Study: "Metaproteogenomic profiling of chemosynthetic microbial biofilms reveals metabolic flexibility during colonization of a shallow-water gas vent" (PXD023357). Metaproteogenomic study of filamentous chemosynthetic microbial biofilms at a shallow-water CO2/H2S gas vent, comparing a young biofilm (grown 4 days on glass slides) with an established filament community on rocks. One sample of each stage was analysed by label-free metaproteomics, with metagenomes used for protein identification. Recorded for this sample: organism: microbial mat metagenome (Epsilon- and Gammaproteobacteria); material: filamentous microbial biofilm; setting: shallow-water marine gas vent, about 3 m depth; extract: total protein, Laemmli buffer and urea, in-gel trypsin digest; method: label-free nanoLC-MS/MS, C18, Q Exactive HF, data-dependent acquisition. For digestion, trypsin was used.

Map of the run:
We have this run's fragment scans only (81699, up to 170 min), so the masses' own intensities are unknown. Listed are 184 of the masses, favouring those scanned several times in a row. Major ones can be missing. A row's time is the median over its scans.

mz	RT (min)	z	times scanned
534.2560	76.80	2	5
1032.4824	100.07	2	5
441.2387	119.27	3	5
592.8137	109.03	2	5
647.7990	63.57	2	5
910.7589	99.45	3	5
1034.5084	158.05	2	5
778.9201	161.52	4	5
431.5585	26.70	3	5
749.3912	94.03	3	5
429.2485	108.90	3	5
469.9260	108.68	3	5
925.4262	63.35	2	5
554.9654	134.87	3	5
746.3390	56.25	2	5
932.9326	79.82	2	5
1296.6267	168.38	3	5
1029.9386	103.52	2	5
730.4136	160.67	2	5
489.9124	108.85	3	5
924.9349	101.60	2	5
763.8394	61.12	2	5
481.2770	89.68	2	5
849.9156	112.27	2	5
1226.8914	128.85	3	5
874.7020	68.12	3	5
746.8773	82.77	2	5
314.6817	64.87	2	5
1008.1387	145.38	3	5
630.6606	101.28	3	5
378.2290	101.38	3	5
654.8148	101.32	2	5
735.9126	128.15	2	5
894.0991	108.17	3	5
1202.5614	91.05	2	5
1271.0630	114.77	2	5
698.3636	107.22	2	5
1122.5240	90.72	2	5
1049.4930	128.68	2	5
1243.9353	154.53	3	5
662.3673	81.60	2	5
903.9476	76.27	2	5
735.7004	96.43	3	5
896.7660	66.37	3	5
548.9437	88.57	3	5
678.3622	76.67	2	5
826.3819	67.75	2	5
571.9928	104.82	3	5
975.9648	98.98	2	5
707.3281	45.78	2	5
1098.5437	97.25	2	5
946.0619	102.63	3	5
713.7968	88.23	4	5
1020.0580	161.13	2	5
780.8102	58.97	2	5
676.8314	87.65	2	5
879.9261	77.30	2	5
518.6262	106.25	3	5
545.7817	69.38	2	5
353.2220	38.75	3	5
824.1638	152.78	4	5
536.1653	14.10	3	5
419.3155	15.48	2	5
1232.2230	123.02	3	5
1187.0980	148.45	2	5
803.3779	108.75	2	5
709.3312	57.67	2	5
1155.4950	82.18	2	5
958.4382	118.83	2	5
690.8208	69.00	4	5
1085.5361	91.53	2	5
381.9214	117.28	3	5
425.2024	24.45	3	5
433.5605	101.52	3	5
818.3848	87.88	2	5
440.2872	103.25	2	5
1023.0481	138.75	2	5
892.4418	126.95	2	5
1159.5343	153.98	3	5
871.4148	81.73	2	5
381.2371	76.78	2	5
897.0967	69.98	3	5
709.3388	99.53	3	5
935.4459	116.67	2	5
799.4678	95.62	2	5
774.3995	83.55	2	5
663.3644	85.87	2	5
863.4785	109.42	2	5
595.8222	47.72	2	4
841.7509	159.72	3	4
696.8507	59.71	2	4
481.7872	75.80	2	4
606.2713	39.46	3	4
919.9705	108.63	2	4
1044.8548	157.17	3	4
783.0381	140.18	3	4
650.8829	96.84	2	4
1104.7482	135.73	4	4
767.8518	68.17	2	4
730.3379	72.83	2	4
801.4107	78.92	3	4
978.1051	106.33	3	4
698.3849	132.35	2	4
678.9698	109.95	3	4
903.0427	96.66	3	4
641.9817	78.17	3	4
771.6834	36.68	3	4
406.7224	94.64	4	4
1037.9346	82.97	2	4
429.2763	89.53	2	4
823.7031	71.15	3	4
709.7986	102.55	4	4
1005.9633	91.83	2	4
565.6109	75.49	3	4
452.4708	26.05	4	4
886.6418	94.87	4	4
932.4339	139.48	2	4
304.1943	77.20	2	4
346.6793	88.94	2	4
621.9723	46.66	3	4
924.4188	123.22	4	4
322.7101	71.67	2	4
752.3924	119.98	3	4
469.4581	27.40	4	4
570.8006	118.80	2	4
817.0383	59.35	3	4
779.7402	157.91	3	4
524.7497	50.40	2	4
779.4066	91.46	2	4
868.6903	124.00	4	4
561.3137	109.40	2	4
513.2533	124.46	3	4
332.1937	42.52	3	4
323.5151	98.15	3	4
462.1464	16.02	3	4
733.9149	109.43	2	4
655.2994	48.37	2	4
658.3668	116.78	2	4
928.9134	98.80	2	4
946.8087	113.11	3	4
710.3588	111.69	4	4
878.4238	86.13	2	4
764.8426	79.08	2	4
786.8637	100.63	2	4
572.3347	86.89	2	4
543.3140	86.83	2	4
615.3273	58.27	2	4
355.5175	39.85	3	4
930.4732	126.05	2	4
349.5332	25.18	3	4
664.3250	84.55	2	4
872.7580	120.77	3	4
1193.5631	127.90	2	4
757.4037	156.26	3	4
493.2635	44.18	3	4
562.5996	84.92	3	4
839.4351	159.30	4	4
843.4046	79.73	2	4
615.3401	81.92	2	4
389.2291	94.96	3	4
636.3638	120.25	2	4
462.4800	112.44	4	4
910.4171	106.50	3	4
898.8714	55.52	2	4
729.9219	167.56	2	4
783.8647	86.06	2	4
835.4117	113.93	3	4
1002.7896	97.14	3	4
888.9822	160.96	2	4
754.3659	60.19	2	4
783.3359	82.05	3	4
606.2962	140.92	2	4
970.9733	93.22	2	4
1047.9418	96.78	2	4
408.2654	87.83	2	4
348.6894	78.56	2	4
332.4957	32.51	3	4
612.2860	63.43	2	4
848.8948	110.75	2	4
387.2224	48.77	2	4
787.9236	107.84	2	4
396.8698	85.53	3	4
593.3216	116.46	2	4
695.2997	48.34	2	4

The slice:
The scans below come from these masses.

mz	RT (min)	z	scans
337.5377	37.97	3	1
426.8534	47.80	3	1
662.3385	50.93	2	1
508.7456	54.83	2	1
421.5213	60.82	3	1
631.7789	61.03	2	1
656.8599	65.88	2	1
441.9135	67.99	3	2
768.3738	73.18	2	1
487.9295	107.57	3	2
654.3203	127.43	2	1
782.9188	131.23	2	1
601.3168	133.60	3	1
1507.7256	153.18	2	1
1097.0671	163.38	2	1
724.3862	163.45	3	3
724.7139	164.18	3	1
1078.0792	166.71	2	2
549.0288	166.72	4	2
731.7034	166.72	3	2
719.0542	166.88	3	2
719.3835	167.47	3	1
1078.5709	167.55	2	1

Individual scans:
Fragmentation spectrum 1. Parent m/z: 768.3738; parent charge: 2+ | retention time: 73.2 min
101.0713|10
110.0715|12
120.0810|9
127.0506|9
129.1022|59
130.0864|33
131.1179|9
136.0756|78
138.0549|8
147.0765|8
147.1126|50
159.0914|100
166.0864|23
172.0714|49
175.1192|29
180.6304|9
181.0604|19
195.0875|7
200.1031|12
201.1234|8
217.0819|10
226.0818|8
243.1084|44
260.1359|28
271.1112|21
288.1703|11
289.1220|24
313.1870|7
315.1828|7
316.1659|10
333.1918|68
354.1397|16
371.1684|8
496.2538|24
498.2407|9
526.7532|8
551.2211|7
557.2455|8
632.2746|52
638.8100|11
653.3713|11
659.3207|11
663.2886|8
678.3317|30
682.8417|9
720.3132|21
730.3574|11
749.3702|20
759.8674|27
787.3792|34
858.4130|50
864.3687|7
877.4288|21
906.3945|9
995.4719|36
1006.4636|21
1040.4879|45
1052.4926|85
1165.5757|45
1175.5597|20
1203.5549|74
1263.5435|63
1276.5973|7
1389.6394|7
Leading candidate: GNAQLGHAGAYYWK, probability 99%
Ion assignments: 159.0914 imm. W | 1052.4926 y9 | 136.0756 imm. Y | 1203.5549 b12 | 333.1918 y2 | 129.1022 y1-H2O | 858.4130 y7 | 147.1126 y1 | 172.0714 b2 | 1165.5757 y10 | 1040.4879 b11 | 243.1084 b3 | 995.4719 y8 | 787.3792 y6 | 130.0864 y1-NH3 | 678.3317 b7 | 759.8674 precursor-NH3^2+ | 496.2538 y3 | 877.4288 b10 | 749.3702 b8 | 1175.5597 a12 | 354.1397 b4-NH3 | 200.1031 int. AQ | 110.0715 imm. H | 638.8100 y11-NH3^2+ | 730.3574 y5 | 659.3207 y4 | 316.1659 y2-NH3 | 101.0713 imm. Q | 682.8417 y12^2+ | 498.2407 y8^2+ | 226.0818 b3-NH3 | 371.1684 b4 | 526.7532 y9^2+ | 313.1870 int. AQL | 315.1828 y2-H2O | 195.0875 int. GH | 1389.6394 b13 | 1276.5973 y11-NH3

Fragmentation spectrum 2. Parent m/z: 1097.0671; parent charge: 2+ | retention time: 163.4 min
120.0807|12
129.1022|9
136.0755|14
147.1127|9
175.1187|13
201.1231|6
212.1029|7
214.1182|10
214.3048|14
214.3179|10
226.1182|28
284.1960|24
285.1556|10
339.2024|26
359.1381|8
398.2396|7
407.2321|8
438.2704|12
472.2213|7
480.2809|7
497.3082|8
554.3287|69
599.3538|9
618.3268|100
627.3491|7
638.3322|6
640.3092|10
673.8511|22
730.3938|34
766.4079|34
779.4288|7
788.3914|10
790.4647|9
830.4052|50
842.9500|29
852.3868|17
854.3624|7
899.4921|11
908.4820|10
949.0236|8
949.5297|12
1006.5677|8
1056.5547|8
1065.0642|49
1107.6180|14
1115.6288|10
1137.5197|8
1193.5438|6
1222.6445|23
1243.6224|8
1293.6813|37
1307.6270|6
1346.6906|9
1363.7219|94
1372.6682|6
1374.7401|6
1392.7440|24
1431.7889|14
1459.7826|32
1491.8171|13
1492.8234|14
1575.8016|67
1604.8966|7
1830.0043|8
Leading candidate: IGLVNFLEGIGIDPDPNM(+15.99)IK and a sodium ion in place of a proton (+21.982 Da), position not fixed by the fragments, probability 40%
Ion assignments: 618.3268 y5 | 1363.7219 b13 | 554.3287 y5-CH4SO | 1575.8016 b15 | 830.4052 y7 | 1065.0642 precursor-CH4SO^2+ | 766.4079 y7-CH4SO | 284.1960 b3 | 120.0807 imm. F | 147.1127 y1 | 129.1022 y1-H2O | 1346.6906 b13-NH3 | 1137.5197 y10 | 407.2321 y3 | 359.1381 int. PNM(+15.99) | 497.3082 b5 | 1243.6224 y12-CH4SO | 627.3491 b6-NH3 | 472.2213 int. PNM(+15.99)I | 480.2809 b5-NH3 | 1307.6270 y12 | 1372.6682 y13-CH4SO

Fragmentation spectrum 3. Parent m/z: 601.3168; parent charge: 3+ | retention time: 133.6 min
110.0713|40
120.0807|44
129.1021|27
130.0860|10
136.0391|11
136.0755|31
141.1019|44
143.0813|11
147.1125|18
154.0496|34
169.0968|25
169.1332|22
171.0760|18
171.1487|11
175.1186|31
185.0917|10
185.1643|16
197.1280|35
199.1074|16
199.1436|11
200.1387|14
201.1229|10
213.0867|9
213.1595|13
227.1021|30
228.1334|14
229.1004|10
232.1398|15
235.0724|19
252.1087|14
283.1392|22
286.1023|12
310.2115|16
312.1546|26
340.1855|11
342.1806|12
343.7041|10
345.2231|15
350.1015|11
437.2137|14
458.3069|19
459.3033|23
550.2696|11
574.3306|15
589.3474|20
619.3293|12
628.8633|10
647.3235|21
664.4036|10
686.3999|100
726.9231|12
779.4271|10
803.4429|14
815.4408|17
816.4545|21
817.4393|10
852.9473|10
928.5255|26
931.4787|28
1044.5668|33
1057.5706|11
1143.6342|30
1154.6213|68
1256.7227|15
Leading candidate: SM(+15.99)DPVIVLDEIDKVGR, probability 99%
Ion assignments: 1044.5668 y9 | 175.1186 y1 | 1143.6342 y10 | 931.4787 y8 | 312.1546 int. DPV | 459.3033 y4 | 816.4545 y7 | 235.0724 b2 | 171.0760 b2-CH4SO | 310.2115 int. PVI | 232.1398 y2 | 1256.7227 y11 | 574.3306 y5 | 286.1023 b3-CH4SO | 726.9231 y13^2+ | 350.1015 b3 | 628.8633 y11^2+

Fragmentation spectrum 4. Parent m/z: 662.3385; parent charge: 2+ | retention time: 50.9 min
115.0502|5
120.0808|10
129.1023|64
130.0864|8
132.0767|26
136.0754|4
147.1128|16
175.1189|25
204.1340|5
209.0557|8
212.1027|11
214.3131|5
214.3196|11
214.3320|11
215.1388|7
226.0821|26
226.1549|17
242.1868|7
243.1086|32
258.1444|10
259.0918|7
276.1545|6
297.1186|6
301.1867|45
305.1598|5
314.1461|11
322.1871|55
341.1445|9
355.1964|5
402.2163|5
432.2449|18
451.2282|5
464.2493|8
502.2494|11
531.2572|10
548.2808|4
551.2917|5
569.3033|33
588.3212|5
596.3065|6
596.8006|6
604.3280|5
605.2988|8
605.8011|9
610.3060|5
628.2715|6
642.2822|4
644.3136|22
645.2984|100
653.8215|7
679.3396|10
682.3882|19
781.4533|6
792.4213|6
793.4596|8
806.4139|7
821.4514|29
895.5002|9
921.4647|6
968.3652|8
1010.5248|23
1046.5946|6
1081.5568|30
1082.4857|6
Leading candidate: IKC(+57.02)EIGSAYPGK via the M+1 peak, probability 90%
Ion assignments: 129.1023 y1-H2O | 301.1867 y3 | 147.1128 y1 | 531.2572 b4 | 679.3396 y7 | 605.8011 y11^2+ 13C | 605.2988 y11^2+ | 464.2493 y4 | 130.0864 y1-NH3 | 242.1868 b2 | 921.4647 y9 | 792.4213 y8 | 204.1340 y2 | 402.2163 b3 | 136.0754 imm. Y

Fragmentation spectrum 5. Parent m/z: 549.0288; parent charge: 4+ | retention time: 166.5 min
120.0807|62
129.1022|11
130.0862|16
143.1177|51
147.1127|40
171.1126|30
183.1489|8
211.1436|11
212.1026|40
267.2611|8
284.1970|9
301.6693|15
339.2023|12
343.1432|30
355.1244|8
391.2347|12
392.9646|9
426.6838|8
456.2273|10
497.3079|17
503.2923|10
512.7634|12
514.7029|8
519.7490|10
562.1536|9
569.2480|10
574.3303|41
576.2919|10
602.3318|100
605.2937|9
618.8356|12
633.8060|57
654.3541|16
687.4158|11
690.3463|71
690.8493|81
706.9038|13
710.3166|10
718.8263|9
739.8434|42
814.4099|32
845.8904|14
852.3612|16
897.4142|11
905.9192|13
Leading candidate: IGLVNFLEGIGIDPDPNMIK plus a calcium ion in place of two protons (+37.947 Da), site not determined, probability 90%
Ion assignments: 602.3318 y5 | 120.0807 imm. F | 143.1177 a2 | 147.1127 y1 | 212.1026 int. PN | 814.4099 y7 | 171.1126 b2 | 343.1432 int. PNM | 497.3079 b5 | 130.0862 y1-NH3 | 301.6693 y5^2+ | 905.9192 y16^2+ | 391.2347 y3 | 897.4142 y16-NH3^2+ | 129.1022 y1-H2O | 569.2480 y10^2+ | 456.2273 int. PNMI | 718.8263 y13^2+ | 284.1970 b3

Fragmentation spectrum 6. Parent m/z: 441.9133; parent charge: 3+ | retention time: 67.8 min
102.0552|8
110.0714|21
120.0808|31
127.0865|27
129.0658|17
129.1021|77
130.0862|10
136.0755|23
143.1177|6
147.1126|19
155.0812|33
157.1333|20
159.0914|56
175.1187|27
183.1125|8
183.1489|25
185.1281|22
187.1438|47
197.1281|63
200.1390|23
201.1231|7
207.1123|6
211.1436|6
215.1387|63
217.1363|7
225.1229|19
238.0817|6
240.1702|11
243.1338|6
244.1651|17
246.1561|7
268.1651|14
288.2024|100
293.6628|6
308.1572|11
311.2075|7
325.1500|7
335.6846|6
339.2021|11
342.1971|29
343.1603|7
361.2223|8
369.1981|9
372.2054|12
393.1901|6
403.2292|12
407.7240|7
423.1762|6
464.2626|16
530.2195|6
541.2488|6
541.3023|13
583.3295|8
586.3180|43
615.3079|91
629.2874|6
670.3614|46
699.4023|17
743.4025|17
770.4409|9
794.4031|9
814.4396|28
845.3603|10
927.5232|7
Leading candidate: EIGPIAKPDDIR, probability 99%
Ion assignments: 288.2024 y2 | 615.3079 y5 | 215.1387 a2 | 342.1971 y9^3+ | 814.4396 y7 | 175.1187 y1 | 225.1229 b2-H2O | 743.4025 y6 | 464.2626 y8^2+ | 268.1651 int. IGP | 541.3023 y10^2+ | 372.2054 y6^2+ | 403.2292 y3 | 308.1572 y5^2+ | 339.2021 int. GPIA | 102.0552 a1 | 927.5232 y8 | 407.7240 y7^2+ | 243.1338 b2

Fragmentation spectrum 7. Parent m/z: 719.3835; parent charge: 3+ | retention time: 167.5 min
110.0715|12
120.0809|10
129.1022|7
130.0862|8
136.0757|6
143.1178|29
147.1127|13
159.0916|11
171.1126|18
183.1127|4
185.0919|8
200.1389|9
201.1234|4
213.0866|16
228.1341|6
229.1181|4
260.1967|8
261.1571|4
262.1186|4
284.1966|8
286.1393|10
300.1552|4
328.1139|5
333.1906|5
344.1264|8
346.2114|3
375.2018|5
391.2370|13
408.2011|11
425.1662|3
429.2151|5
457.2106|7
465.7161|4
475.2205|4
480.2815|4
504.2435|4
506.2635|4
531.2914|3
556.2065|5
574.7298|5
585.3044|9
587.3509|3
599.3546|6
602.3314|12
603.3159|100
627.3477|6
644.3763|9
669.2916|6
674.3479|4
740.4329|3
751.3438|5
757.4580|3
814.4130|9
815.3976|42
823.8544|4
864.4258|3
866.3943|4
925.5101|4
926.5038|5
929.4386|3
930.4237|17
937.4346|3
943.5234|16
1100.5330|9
Against scan 5, the neutral mass is about 36.96 Da lighter. The peaks in common include scan 5's b2, b3, y1 and y3.
Leading candidate: IGLVNFLEGIGIDPDPN(+0.98)MIK, probability 99%
Ion assignments: 603.3159 y5 | 815.3976 y7 | 143.1178 a2 | 171.1126 b2 | 930.4237 y8 | 943.5234 b9 | 213.0866 int. DP | 147.1127 y1 | 391.2370 y3 | 408.2011 y7^2+ | 286.1393 int. GID | 120.0809 imm. F | 1100.5330 y10 | 644.3763 b6 | 130.0862 y1-NH3 | 185.0919 int. DP-CO | 344.1264 int. PN(+0.98)M | 260.1967 y2 | 284.1966 b3 | 129.1022 y1-H2O | 457.2106 int. PN(+0.98)MI | 228.1341 int. GIG | 627.3477 b6-NH3 | 669.2916 int. PDPN(+0.98)MI | 556.2065 int. PDPN(+0.98)M | 926.5038 b9-NH3 | 328.1139 int. DPD | 375.2018 int. NFL | 201.1234 int. ID-CO | 262.1186 int. NF | 300.1552 int. LEG | 229.1181 int. ID | 480.2815 b5-NH3 | 261.1571 int. FL | 506.2635 y4 | 925.5101 b9-H2O | 504.2435 int. NFLE | 465.7161 y8^2+ | 740.4329 b7-NH3 | 425.1662 int. DPDP | 757.4580 b7

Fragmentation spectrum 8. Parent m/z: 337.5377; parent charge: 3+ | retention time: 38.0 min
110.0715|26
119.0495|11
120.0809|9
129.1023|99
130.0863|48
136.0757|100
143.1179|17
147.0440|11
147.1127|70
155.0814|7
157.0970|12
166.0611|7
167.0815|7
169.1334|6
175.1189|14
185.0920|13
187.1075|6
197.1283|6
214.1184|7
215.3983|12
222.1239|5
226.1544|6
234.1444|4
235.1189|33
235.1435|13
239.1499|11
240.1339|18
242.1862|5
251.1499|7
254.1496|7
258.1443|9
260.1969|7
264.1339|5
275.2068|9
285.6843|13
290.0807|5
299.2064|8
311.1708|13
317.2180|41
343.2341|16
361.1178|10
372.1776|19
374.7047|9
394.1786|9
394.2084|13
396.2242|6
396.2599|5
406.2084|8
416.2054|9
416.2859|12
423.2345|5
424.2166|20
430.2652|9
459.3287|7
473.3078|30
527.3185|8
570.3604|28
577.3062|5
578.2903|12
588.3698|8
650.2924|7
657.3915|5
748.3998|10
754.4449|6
Leading candidate: none found

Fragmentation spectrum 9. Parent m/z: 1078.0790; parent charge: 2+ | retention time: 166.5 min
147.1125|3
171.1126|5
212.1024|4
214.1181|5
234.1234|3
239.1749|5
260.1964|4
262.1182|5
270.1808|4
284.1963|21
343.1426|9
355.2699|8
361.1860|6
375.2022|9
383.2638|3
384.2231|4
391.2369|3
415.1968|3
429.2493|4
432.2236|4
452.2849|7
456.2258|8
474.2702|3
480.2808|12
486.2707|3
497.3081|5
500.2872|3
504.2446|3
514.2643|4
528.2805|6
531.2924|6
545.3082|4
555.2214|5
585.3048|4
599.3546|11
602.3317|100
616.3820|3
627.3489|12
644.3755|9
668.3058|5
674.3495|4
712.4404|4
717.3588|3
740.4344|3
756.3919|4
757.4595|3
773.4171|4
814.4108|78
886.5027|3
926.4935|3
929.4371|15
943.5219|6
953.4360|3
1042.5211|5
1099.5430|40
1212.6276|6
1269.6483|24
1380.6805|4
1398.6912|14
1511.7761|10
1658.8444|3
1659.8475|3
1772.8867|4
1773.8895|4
Against scan 7, the neutral mass is about 0.99 Da lighter. Shared peaks include scan 7's b2, b3, b6, b7, b9, y1, y2 and y3. Moved by the same mass: scan 7's y5 to 602.3317, y7 to 814.4108, y8 to 929.4371, y10 to 1099.5430.
Leading candidate: IGLVNFLEGIGIDPDPNMIK, probability 99%
Ion assignments: 602.3317 y5 | 814.4108 y7 | 1099.5430 y10 | 1269.6483 y12 | 284.1963 b3 | 929.4371 y8 | 1398.6912 y13 | 627.3489 b6-NH3 | 480.2808 b5-NH3 | 1511.7761 y14 | 644.3755 b6 | 375.2022 int. NFL | 343.1426 int. PNM | 355.2699 a4 | 456.2258 int. PNMI | 1212.6276 y11 | 943.5219 b9 | 361.1860 int. VNF | 555.2214 int. PDPNM | 171.1126 b2 | 214.1181 int. VN | 497.3081 b5 | 262.1182 int. NF | 668.3058 int. PDPNMI | 1042.5211 y9 | 1773.8895 y16 13C | 384.2231 int. GLVN | 270.1808 int. GLV | 585.3048 y5-NH3 | 756.3919 y14^2+ | 1380.6805 y13-H2O | 1772.8867 y16 | 260.1964 y2 | 212.1024 int. PN | 504.2446 int. NFLE | 740.4344 b7-NH3 | 391.2369 y3 | 616.3820 a6 | 1659.8475 y15 13C | 926.4935 b9-NH3 | 147.1125 y1 | 383.2638 b4 | 757.4595 b7 | 234.1234 int. NF-CO | 886.5027 b8 | 717.3588 y6 | 1658.8444 y15 | 474.2702 int. LVNF

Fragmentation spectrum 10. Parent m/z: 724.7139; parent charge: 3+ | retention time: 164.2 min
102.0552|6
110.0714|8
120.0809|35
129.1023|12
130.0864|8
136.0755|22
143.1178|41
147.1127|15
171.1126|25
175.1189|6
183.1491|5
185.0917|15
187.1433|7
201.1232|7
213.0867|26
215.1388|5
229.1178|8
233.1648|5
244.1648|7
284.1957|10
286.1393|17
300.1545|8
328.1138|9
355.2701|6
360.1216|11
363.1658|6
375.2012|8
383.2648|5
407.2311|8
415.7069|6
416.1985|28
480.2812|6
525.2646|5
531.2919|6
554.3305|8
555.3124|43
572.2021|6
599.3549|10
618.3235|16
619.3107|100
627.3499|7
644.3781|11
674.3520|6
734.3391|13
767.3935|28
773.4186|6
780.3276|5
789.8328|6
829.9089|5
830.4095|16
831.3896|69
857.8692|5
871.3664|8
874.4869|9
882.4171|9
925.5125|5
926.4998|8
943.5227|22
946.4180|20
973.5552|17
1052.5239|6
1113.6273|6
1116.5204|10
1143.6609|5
Relative to scan 7, this peptide measures about 15.99 Da heavier. Shared peaks include that scan's b2, b3, b6, b9 and y1. Shifted by that mass, divided by the ion's charge: scan 7's y3 to 407.2311, y5 to 619.3107, y7 to 831.3896, y7^2+ to 416.1985, y8 to 946.4180.
Leading candidate: IGLVNFLEGIGIDPDPN(+0.98)M(+15.99)IK, probability 95%
Ion assignments: 619.3107 y5 | 831.3896 y7 | 555.3124 y5-CH4SO | 143.1178 a2 | 120.0809 imm. F | 767.3935 y7-CH4SO | 416.1985 y7^2+ | 213.0867 int. DP | 171.1126 b2 | 943.5227 b9 | 946.4180 y8 | 286.1393 int. GID | 185.0917 int. DP-CO | 147.1127 y1 | 734.3391 y6 | 129.1023 y1-H2O | 644.3781 b6 | 360.1216 int. PN(+0.98)M(+15.99) | 284.1957 b3 | 1116.5204 y10 | 328.1138 int. DPD | 882.4171 y8-CH4SO | 407.2311 y3 | 375.2012 int. NFL | 926.4998 b9-NH3 | 229.1178 int. ID | 300.1545 int. LEG | 130.0864 y1-NH3 | 627.3499 b6-NH3 | 201.1232 int. ID-CO | 102.0552 imm. E | 572.2021 int. PDPN(+0.98)M(+15.99) | 355.2701 a4 | 1113.6273 b11 | 480.2812 b5-NH3 | 1052.5239 y10-CH4SO | 925.5125 b9-H2O | 829.9089 y15-NH3^2+ | 383.2648 b4

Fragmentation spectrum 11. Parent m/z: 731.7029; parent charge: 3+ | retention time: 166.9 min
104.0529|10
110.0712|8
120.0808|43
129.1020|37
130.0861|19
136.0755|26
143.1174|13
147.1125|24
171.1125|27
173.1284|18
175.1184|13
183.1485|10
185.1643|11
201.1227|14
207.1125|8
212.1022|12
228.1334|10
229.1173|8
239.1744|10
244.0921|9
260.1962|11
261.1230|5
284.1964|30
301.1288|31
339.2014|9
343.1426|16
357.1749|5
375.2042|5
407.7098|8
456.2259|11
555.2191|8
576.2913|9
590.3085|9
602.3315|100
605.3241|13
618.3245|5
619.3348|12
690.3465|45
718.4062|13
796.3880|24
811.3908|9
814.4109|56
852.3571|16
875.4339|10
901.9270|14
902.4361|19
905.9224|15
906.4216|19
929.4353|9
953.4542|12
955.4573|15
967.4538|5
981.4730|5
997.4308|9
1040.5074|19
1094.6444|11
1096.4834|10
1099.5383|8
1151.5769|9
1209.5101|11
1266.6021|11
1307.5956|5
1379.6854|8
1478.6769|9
The same neutral mass as scan 5, at another charge and at about the same time. A modification may sit on another residue here, which would move the fragments between the two sites. Shared peaks include that scan's b2, b3, y1, y5, y7 and y16^2+.
Leading candidate: IGLVNFLEGIGIDPDPNMIK, carrying a calcium ion in place of two protons (+37.947 Da) at an undetermined site, probability 90%
Ion assignments: 602.3315 y5 | 814.4109 y7 | 120.0808 imm. F | 129.1020 y1-H2O | 284.1964 b3 | 171.1125 b2 | 147.1125 y1 | 1040.5074 y19^2+ | 130.0861 y1-NH3 | 906.4216 y16^2+ 13C | 343.1426 int. PNM | 905.9224 y16^2+ | 955.4573 y17^2+ | 201.1227 int. ID-CO | 143.1174 a2 | 212.1022 int. PN | 260.1962 y2 | 456.2259 int. PNMI | 228.1334 int. GIG | 104.0529 imm. M | 1151.5769 b11 | 929.4353 y8 | 1099.5383 y10 | 555.2191 int. PDPNM | 229.1173 int. ID | 407.7098 y7^2+ | 1379.6854 b13 | 375.2042 int. NFL | 981.4730 b9

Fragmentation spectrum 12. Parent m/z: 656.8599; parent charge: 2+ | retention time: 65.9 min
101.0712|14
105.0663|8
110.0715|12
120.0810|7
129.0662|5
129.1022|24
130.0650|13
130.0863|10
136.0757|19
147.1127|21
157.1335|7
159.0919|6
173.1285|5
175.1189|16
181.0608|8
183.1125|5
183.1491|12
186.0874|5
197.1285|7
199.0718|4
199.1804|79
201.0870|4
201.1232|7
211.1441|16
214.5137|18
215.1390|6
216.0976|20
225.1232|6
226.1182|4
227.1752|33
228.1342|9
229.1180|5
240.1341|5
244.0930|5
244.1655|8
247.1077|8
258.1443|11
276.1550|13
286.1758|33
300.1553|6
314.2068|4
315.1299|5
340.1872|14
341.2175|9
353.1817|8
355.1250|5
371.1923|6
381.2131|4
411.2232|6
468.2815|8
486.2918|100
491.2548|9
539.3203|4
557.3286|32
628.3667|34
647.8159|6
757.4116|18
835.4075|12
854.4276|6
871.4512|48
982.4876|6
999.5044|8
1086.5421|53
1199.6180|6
Leading candidate: unknown

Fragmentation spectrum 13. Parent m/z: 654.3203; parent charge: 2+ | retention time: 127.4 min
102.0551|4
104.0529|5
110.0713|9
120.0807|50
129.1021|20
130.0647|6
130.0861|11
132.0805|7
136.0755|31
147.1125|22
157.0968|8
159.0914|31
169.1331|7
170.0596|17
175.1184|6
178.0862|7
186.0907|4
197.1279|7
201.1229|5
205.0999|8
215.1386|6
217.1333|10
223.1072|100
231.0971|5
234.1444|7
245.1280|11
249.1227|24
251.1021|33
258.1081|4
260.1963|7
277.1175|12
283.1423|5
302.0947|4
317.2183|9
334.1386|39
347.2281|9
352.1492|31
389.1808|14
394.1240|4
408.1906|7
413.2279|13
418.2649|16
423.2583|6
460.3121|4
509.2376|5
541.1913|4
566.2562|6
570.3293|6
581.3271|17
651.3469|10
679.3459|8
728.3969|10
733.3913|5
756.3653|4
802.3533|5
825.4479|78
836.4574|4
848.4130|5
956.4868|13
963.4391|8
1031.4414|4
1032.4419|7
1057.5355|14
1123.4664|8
Leading candidate: SYTMPFYTGLK, probability 99%
Ion assignments: 223.1072 a2 | 825.4479 y7 | 120.0807 imm. F | 334.1386 b3-H2O | 251.1021 b2 | 352.1492 b3 | 136.0755 imm. Y | 147.1125 y1 | 129.1021 y1-H2O | 581.3271 y5 | 418.2649 y4 | 1057.5355 y9 | 956.4868 y8 | 413.2279 y7^2+ | 130.0861 y1-NH3 | 245.1280 int. PF | 728.3969 y6 | 217.1333 int. PF-CO | 317.2183 y3 | 679.3459 int. PFYTGL | 260.1963 y2 | 408.1906 int. PFY | 566.2562 int. PFYTG | 104.0529 imm. M | 509.2376 int. PFYT

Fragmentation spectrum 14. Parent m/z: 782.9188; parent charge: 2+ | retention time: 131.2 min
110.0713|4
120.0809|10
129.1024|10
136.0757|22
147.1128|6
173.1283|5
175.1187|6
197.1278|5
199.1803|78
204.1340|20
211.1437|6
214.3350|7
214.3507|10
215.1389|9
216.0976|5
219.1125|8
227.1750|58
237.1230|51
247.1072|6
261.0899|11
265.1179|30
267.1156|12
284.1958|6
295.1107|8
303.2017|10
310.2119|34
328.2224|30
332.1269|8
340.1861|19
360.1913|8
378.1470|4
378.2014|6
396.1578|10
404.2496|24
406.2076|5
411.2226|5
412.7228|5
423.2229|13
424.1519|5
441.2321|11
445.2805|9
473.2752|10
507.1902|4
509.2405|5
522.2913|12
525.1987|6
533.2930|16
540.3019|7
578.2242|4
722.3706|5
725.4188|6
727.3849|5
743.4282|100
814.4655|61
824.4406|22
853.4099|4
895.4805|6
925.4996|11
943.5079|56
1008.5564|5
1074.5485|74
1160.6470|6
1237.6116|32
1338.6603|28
Leading candidate: LLTYMEAPLETVGK, probability 99%
Ion assignments: 743.4282 y7 | 199.1803 a2 | 1074.5485 y10 | 814.4655 y8 | 227.1750 b2 | 943.5079 y9 | 237.1230 int. TY-CO | 310.2119 b3-H2O | 1237.6116 y11 | 328.2224 b3 | 265.1179 int. TY | 1338.6603 y12 | 404.2496 y4 | 136.0757 imm. Y | 204.1340 y2 | 340.1861 int. PLE | 533.2930 y5 | 267.1156 int. YM-CO | 261.0899 int. ME | 441.2321 int. PLET | 925.4996 y9-H2O | 303.2017 y3 | 129.1024 y1-H2O | 396.1578 int. TYM | 473.2752 b4-H2O | 215.1389 int. LT | 295.1107 int. YM | 332.1269 int. MEA | 360.1913 int. LTY-H2O | 540.3019 int. PLETV | 725.4188 y7-H2O | 211.1437 int. PL | 378.2014 int. LTY | 147.1128 y1 | 247.1072 int. TY-H2O | 525.1987 int. TYME | 509.2405 int. LTYM | 411.2226 int. EAPL | 197.1278 int. LT-H2O | 424.1519 int. YME | 378.1470 int. TYM-H2O

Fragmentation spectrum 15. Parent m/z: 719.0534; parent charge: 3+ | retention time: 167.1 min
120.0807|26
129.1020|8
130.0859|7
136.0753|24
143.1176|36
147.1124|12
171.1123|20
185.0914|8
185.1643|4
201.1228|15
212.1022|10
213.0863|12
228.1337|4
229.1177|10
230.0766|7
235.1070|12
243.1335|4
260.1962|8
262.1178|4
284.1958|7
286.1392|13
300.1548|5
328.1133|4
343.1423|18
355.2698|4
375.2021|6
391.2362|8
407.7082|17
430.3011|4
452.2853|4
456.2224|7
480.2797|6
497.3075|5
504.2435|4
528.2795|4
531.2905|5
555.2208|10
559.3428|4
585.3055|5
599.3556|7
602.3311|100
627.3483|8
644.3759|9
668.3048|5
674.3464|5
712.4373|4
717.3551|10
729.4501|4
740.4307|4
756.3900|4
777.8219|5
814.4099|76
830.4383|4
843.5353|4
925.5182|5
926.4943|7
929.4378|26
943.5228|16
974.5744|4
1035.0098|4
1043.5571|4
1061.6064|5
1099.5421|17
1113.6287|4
The same neutral mass as scan 9, at another charge. Shared peaks include scan 9's y2, y3, y5, y6, y7, y8, y10 and y14^2+.
Leading candidate: IGLVNFLEGIGIDPDPNMIK, probability 99%
Ion assignments: 602.3311 y5 | 814.4099 y7 | 143.1176 a2 | 120.0807 imm. F | 929.4378 y8 | 171.1123 b2 | 343.1423 int. PNM | 1099.5421 y10 | 407.7082 y7^2+ | 943.5228 b9 | 201.1228 int. ID-CO | 286.1392 int. GID | 213.0863 int. DP | 147.1124 y1 | 555.2208 int. PDPNM | 229.1177 int. ID | 717.3551 y6 | 212.1022 int. PN | 644.3759 b6 | 185.0914 int. DP-CO | 260.1962 y2 | 391.2362 y3 | 627.3483 b6-NH3 | 129.1020 y1-H2O | 130.0859 y1-NH3 | 284.1958 b3 | 926.4943 b9-NH3 | 375.2021 int. NFL | 480.2797 b5-NH3 | 300.1548 int. LEG | 668.3048 int. PDPNMI | 925.5182 b9-H2O | 585.3055 y5-NH3 | 497.3075 b5 | 243.1335 int. LE | 504.2435 int. NFLE | 1113.6287 b11 | 228.1337 int. GIG | 328.1133 int. DPD | 262.1178 int. NF | 740.4307 b7-NH3 | 756.3900 y14^2+

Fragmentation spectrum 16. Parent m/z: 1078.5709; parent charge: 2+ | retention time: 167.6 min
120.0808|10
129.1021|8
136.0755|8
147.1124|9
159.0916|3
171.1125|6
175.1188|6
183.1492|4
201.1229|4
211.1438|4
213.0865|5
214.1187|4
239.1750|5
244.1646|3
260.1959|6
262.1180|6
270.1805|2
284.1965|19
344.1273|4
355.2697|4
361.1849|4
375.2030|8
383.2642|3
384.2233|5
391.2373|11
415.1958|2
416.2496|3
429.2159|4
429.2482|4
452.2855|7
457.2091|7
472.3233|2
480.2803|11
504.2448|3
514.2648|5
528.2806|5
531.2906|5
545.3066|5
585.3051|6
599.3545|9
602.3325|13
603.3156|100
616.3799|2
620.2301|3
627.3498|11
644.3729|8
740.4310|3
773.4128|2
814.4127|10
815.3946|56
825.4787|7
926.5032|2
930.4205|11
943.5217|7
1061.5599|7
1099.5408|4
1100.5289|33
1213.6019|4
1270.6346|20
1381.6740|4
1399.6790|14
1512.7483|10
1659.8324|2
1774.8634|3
The same neutral mass as scan 7, in a different charge state and at about the same time. Shared peaks include that scan's b9, y1, y2, y3, y5, y7, y8 and y10.
Leading candidate: IGLVNFLEGIGIDPDPN(+0.98)MIK, probability 95%
Ion assignments: 603.3156 y5 | 815.3946 y7 | 1100.5289 y10 | 1270.6346 y12 | 284.1965 b3 | 1399.6790 y13 | 391.2373 y3 | 480.2803 b5-NH3 | 627.3498 b6-NH3 | 930.4205 y8 | 120.0808 imm. F | 1512.7483 y14 | 147.1124 y1 | 129.1021 y1-H2O | 644.3729 b6 | 375.2030 int. NFL | 457.2091 int. PN(+0.98)MI | 943.5217 b9 | 171.1125 b2 | 262.1180 int. NF | 260.1959 y2 | 384.2233 int. GLVN | 213.0865 int. DP | 1213.6019 y11 | 355.2697 a4 | 1381.6740 y13-H2O | 344.1273 int. PN(+0.98)M | 361.1849 int. VNF | 214.1187 int. VN | 504.2448 int. NFLE | 740.4310 b7-NH3 | 383.2642 b4 | 926.5032 b9-NH3 | 616.3799 a6 | 270.1805 int. GLV | 1659.8324 y15

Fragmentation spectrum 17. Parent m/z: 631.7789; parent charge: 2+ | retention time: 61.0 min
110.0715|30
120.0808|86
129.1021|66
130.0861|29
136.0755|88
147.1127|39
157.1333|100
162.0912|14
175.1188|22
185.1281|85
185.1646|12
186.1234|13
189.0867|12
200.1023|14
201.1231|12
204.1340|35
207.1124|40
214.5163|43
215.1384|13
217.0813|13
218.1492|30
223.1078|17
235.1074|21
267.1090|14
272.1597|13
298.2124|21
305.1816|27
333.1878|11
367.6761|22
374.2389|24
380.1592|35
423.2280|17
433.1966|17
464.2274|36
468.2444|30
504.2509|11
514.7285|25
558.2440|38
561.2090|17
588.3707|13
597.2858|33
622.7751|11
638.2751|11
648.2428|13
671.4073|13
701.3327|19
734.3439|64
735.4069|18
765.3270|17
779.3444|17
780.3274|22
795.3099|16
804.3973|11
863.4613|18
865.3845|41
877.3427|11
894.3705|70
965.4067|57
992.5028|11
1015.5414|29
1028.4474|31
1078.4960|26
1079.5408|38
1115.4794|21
Leading candidate: FSYMHEYTGK, probability 99%
Ion assignments: 136.0755 imm. Y | 120.0808 imm. F | 129.1021 y1-H2O | 734.3439 y6 | 865.3845 y7 | 207.1124 a2 | 147.1127 y1 | 558.2440 y9^2+ | 204.1340 y2 | 380.1592 b3-H2O | 597.2858 y5 | 1028.4474 y8 | 468.2444 y4 | 110.0715 imm. H | 130.0861 y1-NH3 | 305.1816 y3 | 514.7285 y8^2+ | 367.6761 y6^2+ | 1115.4794 y9 | 235.1074 b2 | 561.2090 int. YMHE | 433.1966 y7^2+ | 795.3099 b6 | 267.1090 int. HE | 186.1234 y2-H2O | 622.7751 precursor-H2O^2+

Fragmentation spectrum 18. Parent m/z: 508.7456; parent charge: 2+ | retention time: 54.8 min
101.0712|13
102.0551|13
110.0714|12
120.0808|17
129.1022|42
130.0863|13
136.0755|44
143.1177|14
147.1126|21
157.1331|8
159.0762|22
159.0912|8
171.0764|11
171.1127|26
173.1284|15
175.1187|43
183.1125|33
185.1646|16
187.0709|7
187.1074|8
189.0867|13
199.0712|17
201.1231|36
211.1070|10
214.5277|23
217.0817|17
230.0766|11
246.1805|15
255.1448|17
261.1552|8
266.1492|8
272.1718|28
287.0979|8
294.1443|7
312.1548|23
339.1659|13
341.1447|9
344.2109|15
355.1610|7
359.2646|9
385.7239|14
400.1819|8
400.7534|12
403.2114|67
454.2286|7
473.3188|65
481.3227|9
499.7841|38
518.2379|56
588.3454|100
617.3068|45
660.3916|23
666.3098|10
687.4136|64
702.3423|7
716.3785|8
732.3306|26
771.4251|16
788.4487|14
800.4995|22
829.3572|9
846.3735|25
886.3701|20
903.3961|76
Leading candidate: LGNDVDMPR, probability 99%
Ion assignments: 903.3961 y8 | 403.2114 y3 | 518.2379 y4 | 617.3068 y5 | 175.1187 y1 | 272.1718 y2 | 171.1127 b2 | 732.3306 y6 | 846.3735 y7 | 886.3701 y8-NH3 | 255.1448 y2-NH3 | 143.1177 a2 | 829.3572 y7-NH3 | 400.1819 b4 | 287.0979 int. GND

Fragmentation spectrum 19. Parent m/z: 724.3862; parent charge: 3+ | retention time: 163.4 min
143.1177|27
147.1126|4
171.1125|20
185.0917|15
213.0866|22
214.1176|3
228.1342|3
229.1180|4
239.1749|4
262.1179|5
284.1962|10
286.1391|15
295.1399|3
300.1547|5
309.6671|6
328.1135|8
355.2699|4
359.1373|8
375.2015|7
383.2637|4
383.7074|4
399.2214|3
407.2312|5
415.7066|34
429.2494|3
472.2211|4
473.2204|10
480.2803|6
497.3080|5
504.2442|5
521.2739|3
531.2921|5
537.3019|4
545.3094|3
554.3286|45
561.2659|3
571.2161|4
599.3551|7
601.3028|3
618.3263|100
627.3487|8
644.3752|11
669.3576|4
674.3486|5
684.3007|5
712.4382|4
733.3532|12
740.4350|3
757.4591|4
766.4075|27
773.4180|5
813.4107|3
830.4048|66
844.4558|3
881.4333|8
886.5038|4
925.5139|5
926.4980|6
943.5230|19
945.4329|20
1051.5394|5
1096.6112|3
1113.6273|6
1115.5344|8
Against scan 10, the neutral mass is about 0.98 Da lighter. Recurring here: scan 10's b2, b3, b4, b6, b9, b11, y1 and y3. Shifted by that mass, divided by the ion's charge: that scan's y5 to 618.3263, y6 to 733.3532, y7 to 830.4048, y7^2+ to 415.7066, y8 to 945.4329.
Leading candidate: IGLVNFLEGIGIDPDPNM(+15.99)IK, probability 99%
Ion assignments: 618.3263 y5 | 830.4048 y7 | 554.3286 y5-CH4SO | 415.7066 y7^2+ | 143.1177 a2 | 766.4075 y7-CH4SO | 213.0866 int. DP | 945.4329 y8 | 171.1125 b2 | 943.5230 b9 | 185.0917 int. DP-CO | 286.1391 int. GID | 733.3532 y6 | 644.3752 b6 | 473.2204 y8^2+ | 284.1962 b3 | 881.4333 y8-CH4SO | 627.3487 b6-NH3 | 1115.5344 y10 | 359.1373 int. PNM(+15.99) | 328.1135 int. DPD | 375.2015 int. NFL | 926.4980 b9-NH3 | 1113.6273 b11 | 480.2803 b5-NH3 | 309.6671 y5^2+ | 262.1179 int. NF | 1051.5394 y10-CH4SO | 504.2442 y4-NH3 | 300.1547 int. LEG | 407.2312 y3 | 684.3007 int. PDPNM(+15.99)I | 925.5139 b9-H2O | 497.3080 b5 | 472.2211 int. PNM(+15.99)I | 229.1180 int. ID | 886.5038 b8 | 355.2699 a4 | 383.7074 y7-CH4SO^2+ | 147.1126 y1 | 757.4591 b7 | 383.2637 b4 | 571.2161 int. PDPNM(+15.99) | 669.3576 y6-CH4SO | 521.2739 y4 | 601.3028 y5-NH3 | 214.1176 int. VN | 228.1342 int. GIG | 740.4350 b7-NH3 | 399.2214 int. IGID | 1096.6112 b11-NH3

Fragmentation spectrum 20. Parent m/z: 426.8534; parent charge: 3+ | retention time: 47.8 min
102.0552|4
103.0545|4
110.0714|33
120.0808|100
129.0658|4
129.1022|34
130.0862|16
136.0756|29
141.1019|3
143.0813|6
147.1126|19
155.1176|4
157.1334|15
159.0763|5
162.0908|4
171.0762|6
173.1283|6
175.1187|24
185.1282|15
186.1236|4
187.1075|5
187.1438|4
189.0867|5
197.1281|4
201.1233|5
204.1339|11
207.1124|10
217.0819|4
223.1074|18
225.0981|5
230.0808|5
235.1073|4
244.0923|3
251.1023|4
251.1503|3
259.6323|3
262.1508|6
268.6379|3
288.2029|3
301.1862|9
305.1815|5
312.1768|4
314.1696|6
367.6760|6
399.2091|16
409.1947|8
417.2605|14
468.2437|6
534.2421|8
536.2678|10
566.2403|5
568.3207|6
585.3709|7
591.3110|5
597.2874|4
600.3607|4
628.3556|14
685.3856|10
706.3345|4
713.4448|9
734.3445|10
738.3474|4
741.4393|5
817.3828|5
Against scan 17, the neutral mass is about 16.00 Da heavier. Shared peaks include scan 17's b2, y1, y2, y3, y4, y5, y6 and y6^2+. Shifted by that mass, divided by the ion's charge: that scan's y9^2+ to 566.2403.
Leading candidate: FSYM(+15.99)HEYTGK, probability 99%
Ion assignments: 120.0808 imm. F | 129.1022 y1-H2O | 110.0714 imm. H | 136.0756 imm. Y | 147.1126 y1 | 223.1074 int. SY-CO | 130.0862 y1-NH3 | 204.1339 y2 | 734.3445 y6 | 207.1124 a2 | 534.2421 y9-CH4SO^2+ | 367.6760 y6^2+ | 468.2437 y4 | 159.0763 int. TG | 817.3828 y7-CH4SO | 566.2403 y9^2+ | 305.1815 y3 | 187.1075 y2-NH3 | 251.1023 int. SY | 235.1073 b2 | 597.2874 y5 | 102.0552 imm. E | 186.1236 y2-H2O

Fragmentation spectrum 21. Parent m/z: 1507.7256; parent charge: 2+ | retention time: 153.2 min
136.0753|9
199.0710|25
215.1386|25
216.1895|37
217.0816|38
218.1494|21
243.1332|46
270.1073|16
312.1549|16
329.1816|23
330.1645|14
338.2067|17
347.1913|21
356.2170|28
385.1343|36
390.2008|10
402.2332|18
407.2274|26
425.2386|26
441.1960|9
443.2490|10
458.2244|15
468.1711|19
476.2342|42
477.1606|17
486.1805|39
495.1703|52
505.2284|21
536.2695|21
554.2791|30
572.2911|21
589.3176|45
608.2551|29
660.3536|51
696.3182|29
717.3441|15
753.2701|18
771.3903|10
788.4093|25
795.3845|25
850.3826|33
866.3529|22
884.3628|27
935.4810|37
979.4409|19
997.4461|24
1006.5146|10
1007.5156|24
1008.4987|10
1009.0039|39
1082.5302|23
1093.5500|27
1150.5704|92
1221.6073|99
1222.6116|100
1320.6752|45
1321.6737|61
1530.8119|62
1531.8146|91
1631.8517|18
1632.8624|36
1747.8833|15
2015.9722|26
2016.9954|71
Leading candidate: ELLSEYDFPGDDTPIVAGSAFQALEEAK via the M+2 peak, probability 99%
Ion assignments: 1222.6116 y12 13C | 1221.6073 y12 | 1150.5704 y11 | 1531.8146 y15 13C | 1530.8119 y15 | 1321.6737 y13 13C | 495.1703 int. SEYD | 660.3536 y6 | 243.1332 b2 | 1320.6752 y13 | 589.3176 y5 | 476.2342 y4 | 1009.0039 y20^2+ 13C | 486.1805 int. PGDDT | 217.0816 int. SE | 935.4810 y8 | 385.1343 int. PGDD | 1632.8624 y16 13C | 850.3826 b7 | 554.2791 b5-H2O | 356.2170 b3 | 1093.5500 y10 | 2015.9722 y20 | 425.2386 b4-H2O | 199.0710 int. SE-H2O | 788.4093 y7 | 215.1386 a2 | 997.4461 b8 | 1007.5156 y9 13C | 329.1816 y3-H2O | 218.1494 y2 | 572.2911 b5 | 347.1913 y3 | 979.4409 b8-H2O | 1631.8517 y16 | 338.2067 b3-H2O | 270.1073 int. PGD | 717.3441 b6-H2O | 458.2244 y4-H2O | 330.1645 y3-NH3 | 1008.4987 y20^2+ | 1006.5146 y9 | 771.3903 y7-NH3 | 443.2490 b4 | 136.0753 imm. Y

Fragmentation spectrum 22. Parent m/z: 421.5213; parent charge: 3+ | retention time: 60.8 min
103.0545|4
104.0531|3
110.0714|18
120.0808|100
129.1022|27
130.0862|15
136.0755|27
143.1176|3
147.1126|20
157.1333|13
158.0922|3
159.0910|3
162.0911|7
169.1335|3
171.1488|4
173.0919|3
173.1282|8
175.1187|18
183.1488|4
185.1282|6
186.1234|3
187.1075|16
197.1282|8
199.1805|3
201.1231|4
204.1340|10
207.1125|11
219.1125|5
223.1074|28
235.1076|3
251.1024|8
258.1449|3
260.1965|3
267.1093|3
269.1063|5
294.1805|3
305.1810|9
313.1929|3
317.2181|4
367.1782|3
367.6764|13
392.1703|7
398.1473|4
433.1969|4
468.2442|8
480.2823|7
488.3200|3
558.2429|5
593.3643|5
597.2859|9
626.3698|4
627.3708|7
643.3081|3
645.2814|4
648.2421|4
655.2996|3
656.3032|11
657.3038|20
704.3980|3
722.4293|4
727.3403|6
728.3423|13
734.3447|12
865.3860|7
The same neutral mass as scan 17, at another charge and at about the same time. The peaks in common include that scan's y3, y4, y5, y6, y6^2+, y7, y7^2+ and y9^2+.
Leading candidate: FSYMHEYTGK, probability 99%
Ion assignments: 120.0808 imm. F | 223.1074 int. SY-CO | 129.1022 y1-H2O | 136.0755 imm. Y | 147.1126 y1 | 110.0714 imm. H | 187.1075 y2-NH3 | 130.0862 y1-NH3 | 367.6764 y6^2+ | 734.3447 y6 | 207.1125 a2 | 204.1340 y2 | 305.1810 y3 | 597.2859 y5 | 468.2442 y4 | 251.1024 int. SY | 865.3860 y7 | 269.1063 int. MH | 558.2429 y9^2+ | 433.1969 y7^2+ | 398.1473 int. MHE | 267.1093 int. HE | 235.1076 b2 | 186.1234 y2-H2O | 104.0531 imm. M

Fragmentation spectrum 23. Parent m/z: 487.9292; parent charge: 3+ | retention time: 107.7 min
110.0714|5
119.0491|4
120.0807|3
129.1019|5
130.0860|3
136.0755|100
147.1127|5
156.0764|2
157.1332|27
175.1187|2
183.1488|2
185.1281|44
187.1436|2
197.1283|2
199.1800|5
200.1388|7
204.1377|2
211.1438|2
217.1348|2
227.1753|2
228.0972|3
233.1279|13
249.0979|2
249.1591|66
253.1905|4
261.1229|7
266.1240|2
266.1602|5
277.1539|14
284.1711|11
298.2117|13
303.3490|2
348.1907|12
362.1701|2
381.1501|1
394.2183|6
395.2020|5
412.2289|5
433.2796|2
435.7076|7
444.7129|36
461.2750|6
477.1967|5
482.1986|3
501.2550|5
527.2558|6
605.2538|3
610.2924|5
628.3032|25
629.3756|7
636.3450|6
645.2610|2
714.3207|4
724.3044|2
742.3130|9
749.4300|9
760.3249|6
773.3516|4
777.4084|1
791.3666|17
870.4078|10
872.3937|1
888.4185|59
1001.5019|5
Leading candidate: YLALLPYTDQHK, probability 99%
Ion assignments: 136.0755 imm. Y | 249.1591 a2 | 888.4185 y7 | 185.1281 int. LA | 444.7129 y7^2+ | 157.1332 int. LA-CO | 628.3032 y5 | 791.3666 y6 | 277.1539 b2 | 298.2117 int. LAL | 233.1279 int. PY-CO | 348.1907 b3 | 284.1711 y2 | 870.4078 y7-H2O | 742.3130 int. PYTDQH | 435.7076 y7-H2O^2+ | 261.1229 int. PY | 394.2183 y3-H2O | 527.2558 y4 | 461.2750 b4 | 199.1800 int. LL-CO | 501.2550 y8^2+ | 129.1019 y1-H2O | 412.2289 y3 | 147.1127 y1 | 110.0714 imm. H | 395.2020 y3-NH3 | 266.1602 y2-H2O | 1001.5019 y8 | 477.1967 int. PYTD | 610.2924 y5-H2O | 773.3516 y6-H2O | 605.2538 int. PYTDQ | 130.0860 y1-NH3 | 482.1986 int. TDQH | 211.1438 int. LP | 433.2796 a4 | 266.1240 int. QH | 183.1488 int. LP-CO | 227.1753 int. LL | 362.1701 int. PYT | 381.1501 int. DQH

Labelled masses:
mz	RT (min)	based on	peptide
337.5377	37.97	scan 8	unlabelled
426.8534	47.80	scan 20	FSYM(+15.99)HEYTGK
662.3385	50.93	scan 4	IKC(+57.02)EIGSAYPGK via the M+1 peak
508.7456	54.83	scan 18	LGNDVDMPR
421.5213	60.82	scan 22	FSYMHEYTGK
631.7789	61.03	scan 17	FSYMHEYTGK
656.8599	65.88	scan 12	unlabelled
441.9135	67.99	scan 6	EIGPIAKPDDIR
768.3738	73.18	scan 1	GNAQLGHAGAYYWK
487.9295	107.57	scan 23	YLALLPYTDQHK
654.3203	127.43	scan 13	SYTMPFYTGLK
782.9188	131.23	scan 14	LLTYMEAPLETVGK
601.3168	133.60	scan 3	SM(+15.99)DPVIVLDEIDKVGR
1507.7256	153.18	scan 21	ELLSEYDFPGDDTPIVAGSAFQALEEAK via the M+2 peak
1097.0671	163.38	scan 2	IGLVNFLEGIGIDPDPNM(+15.99)IK with a sodium ion in place of a proton (+21.982 Da); the site is not settled (only a guess)
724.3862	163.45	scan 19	IGLVNFLEGIGIDPDPNM(+15.99)IK
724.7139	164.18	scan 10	IGLVNFLEGIGIDPDPN(+0.98)M(+15.99)IK
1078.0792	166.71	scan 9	IGLVNFLEGIGIDPDPNMIK
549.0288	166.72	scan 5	IGLVNFLEGIGIDPDPNMIK + a calcium ion in place of two protons (+37.947 Da) (site open)
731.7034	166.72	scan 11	IGLVNFLEGIGIDPDPNMIK plus a calcium ion in place of two protons (+37.947 Da), site not determined
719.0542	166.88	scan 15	IGLVNFLEGIGIDPDPNMIK
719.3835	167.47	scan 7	IGLVNFLEGIGIDPDPN(+0.98)MIK
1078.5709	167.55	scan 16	IGLVNFLEGIGIDPDPN(+0.98)MIK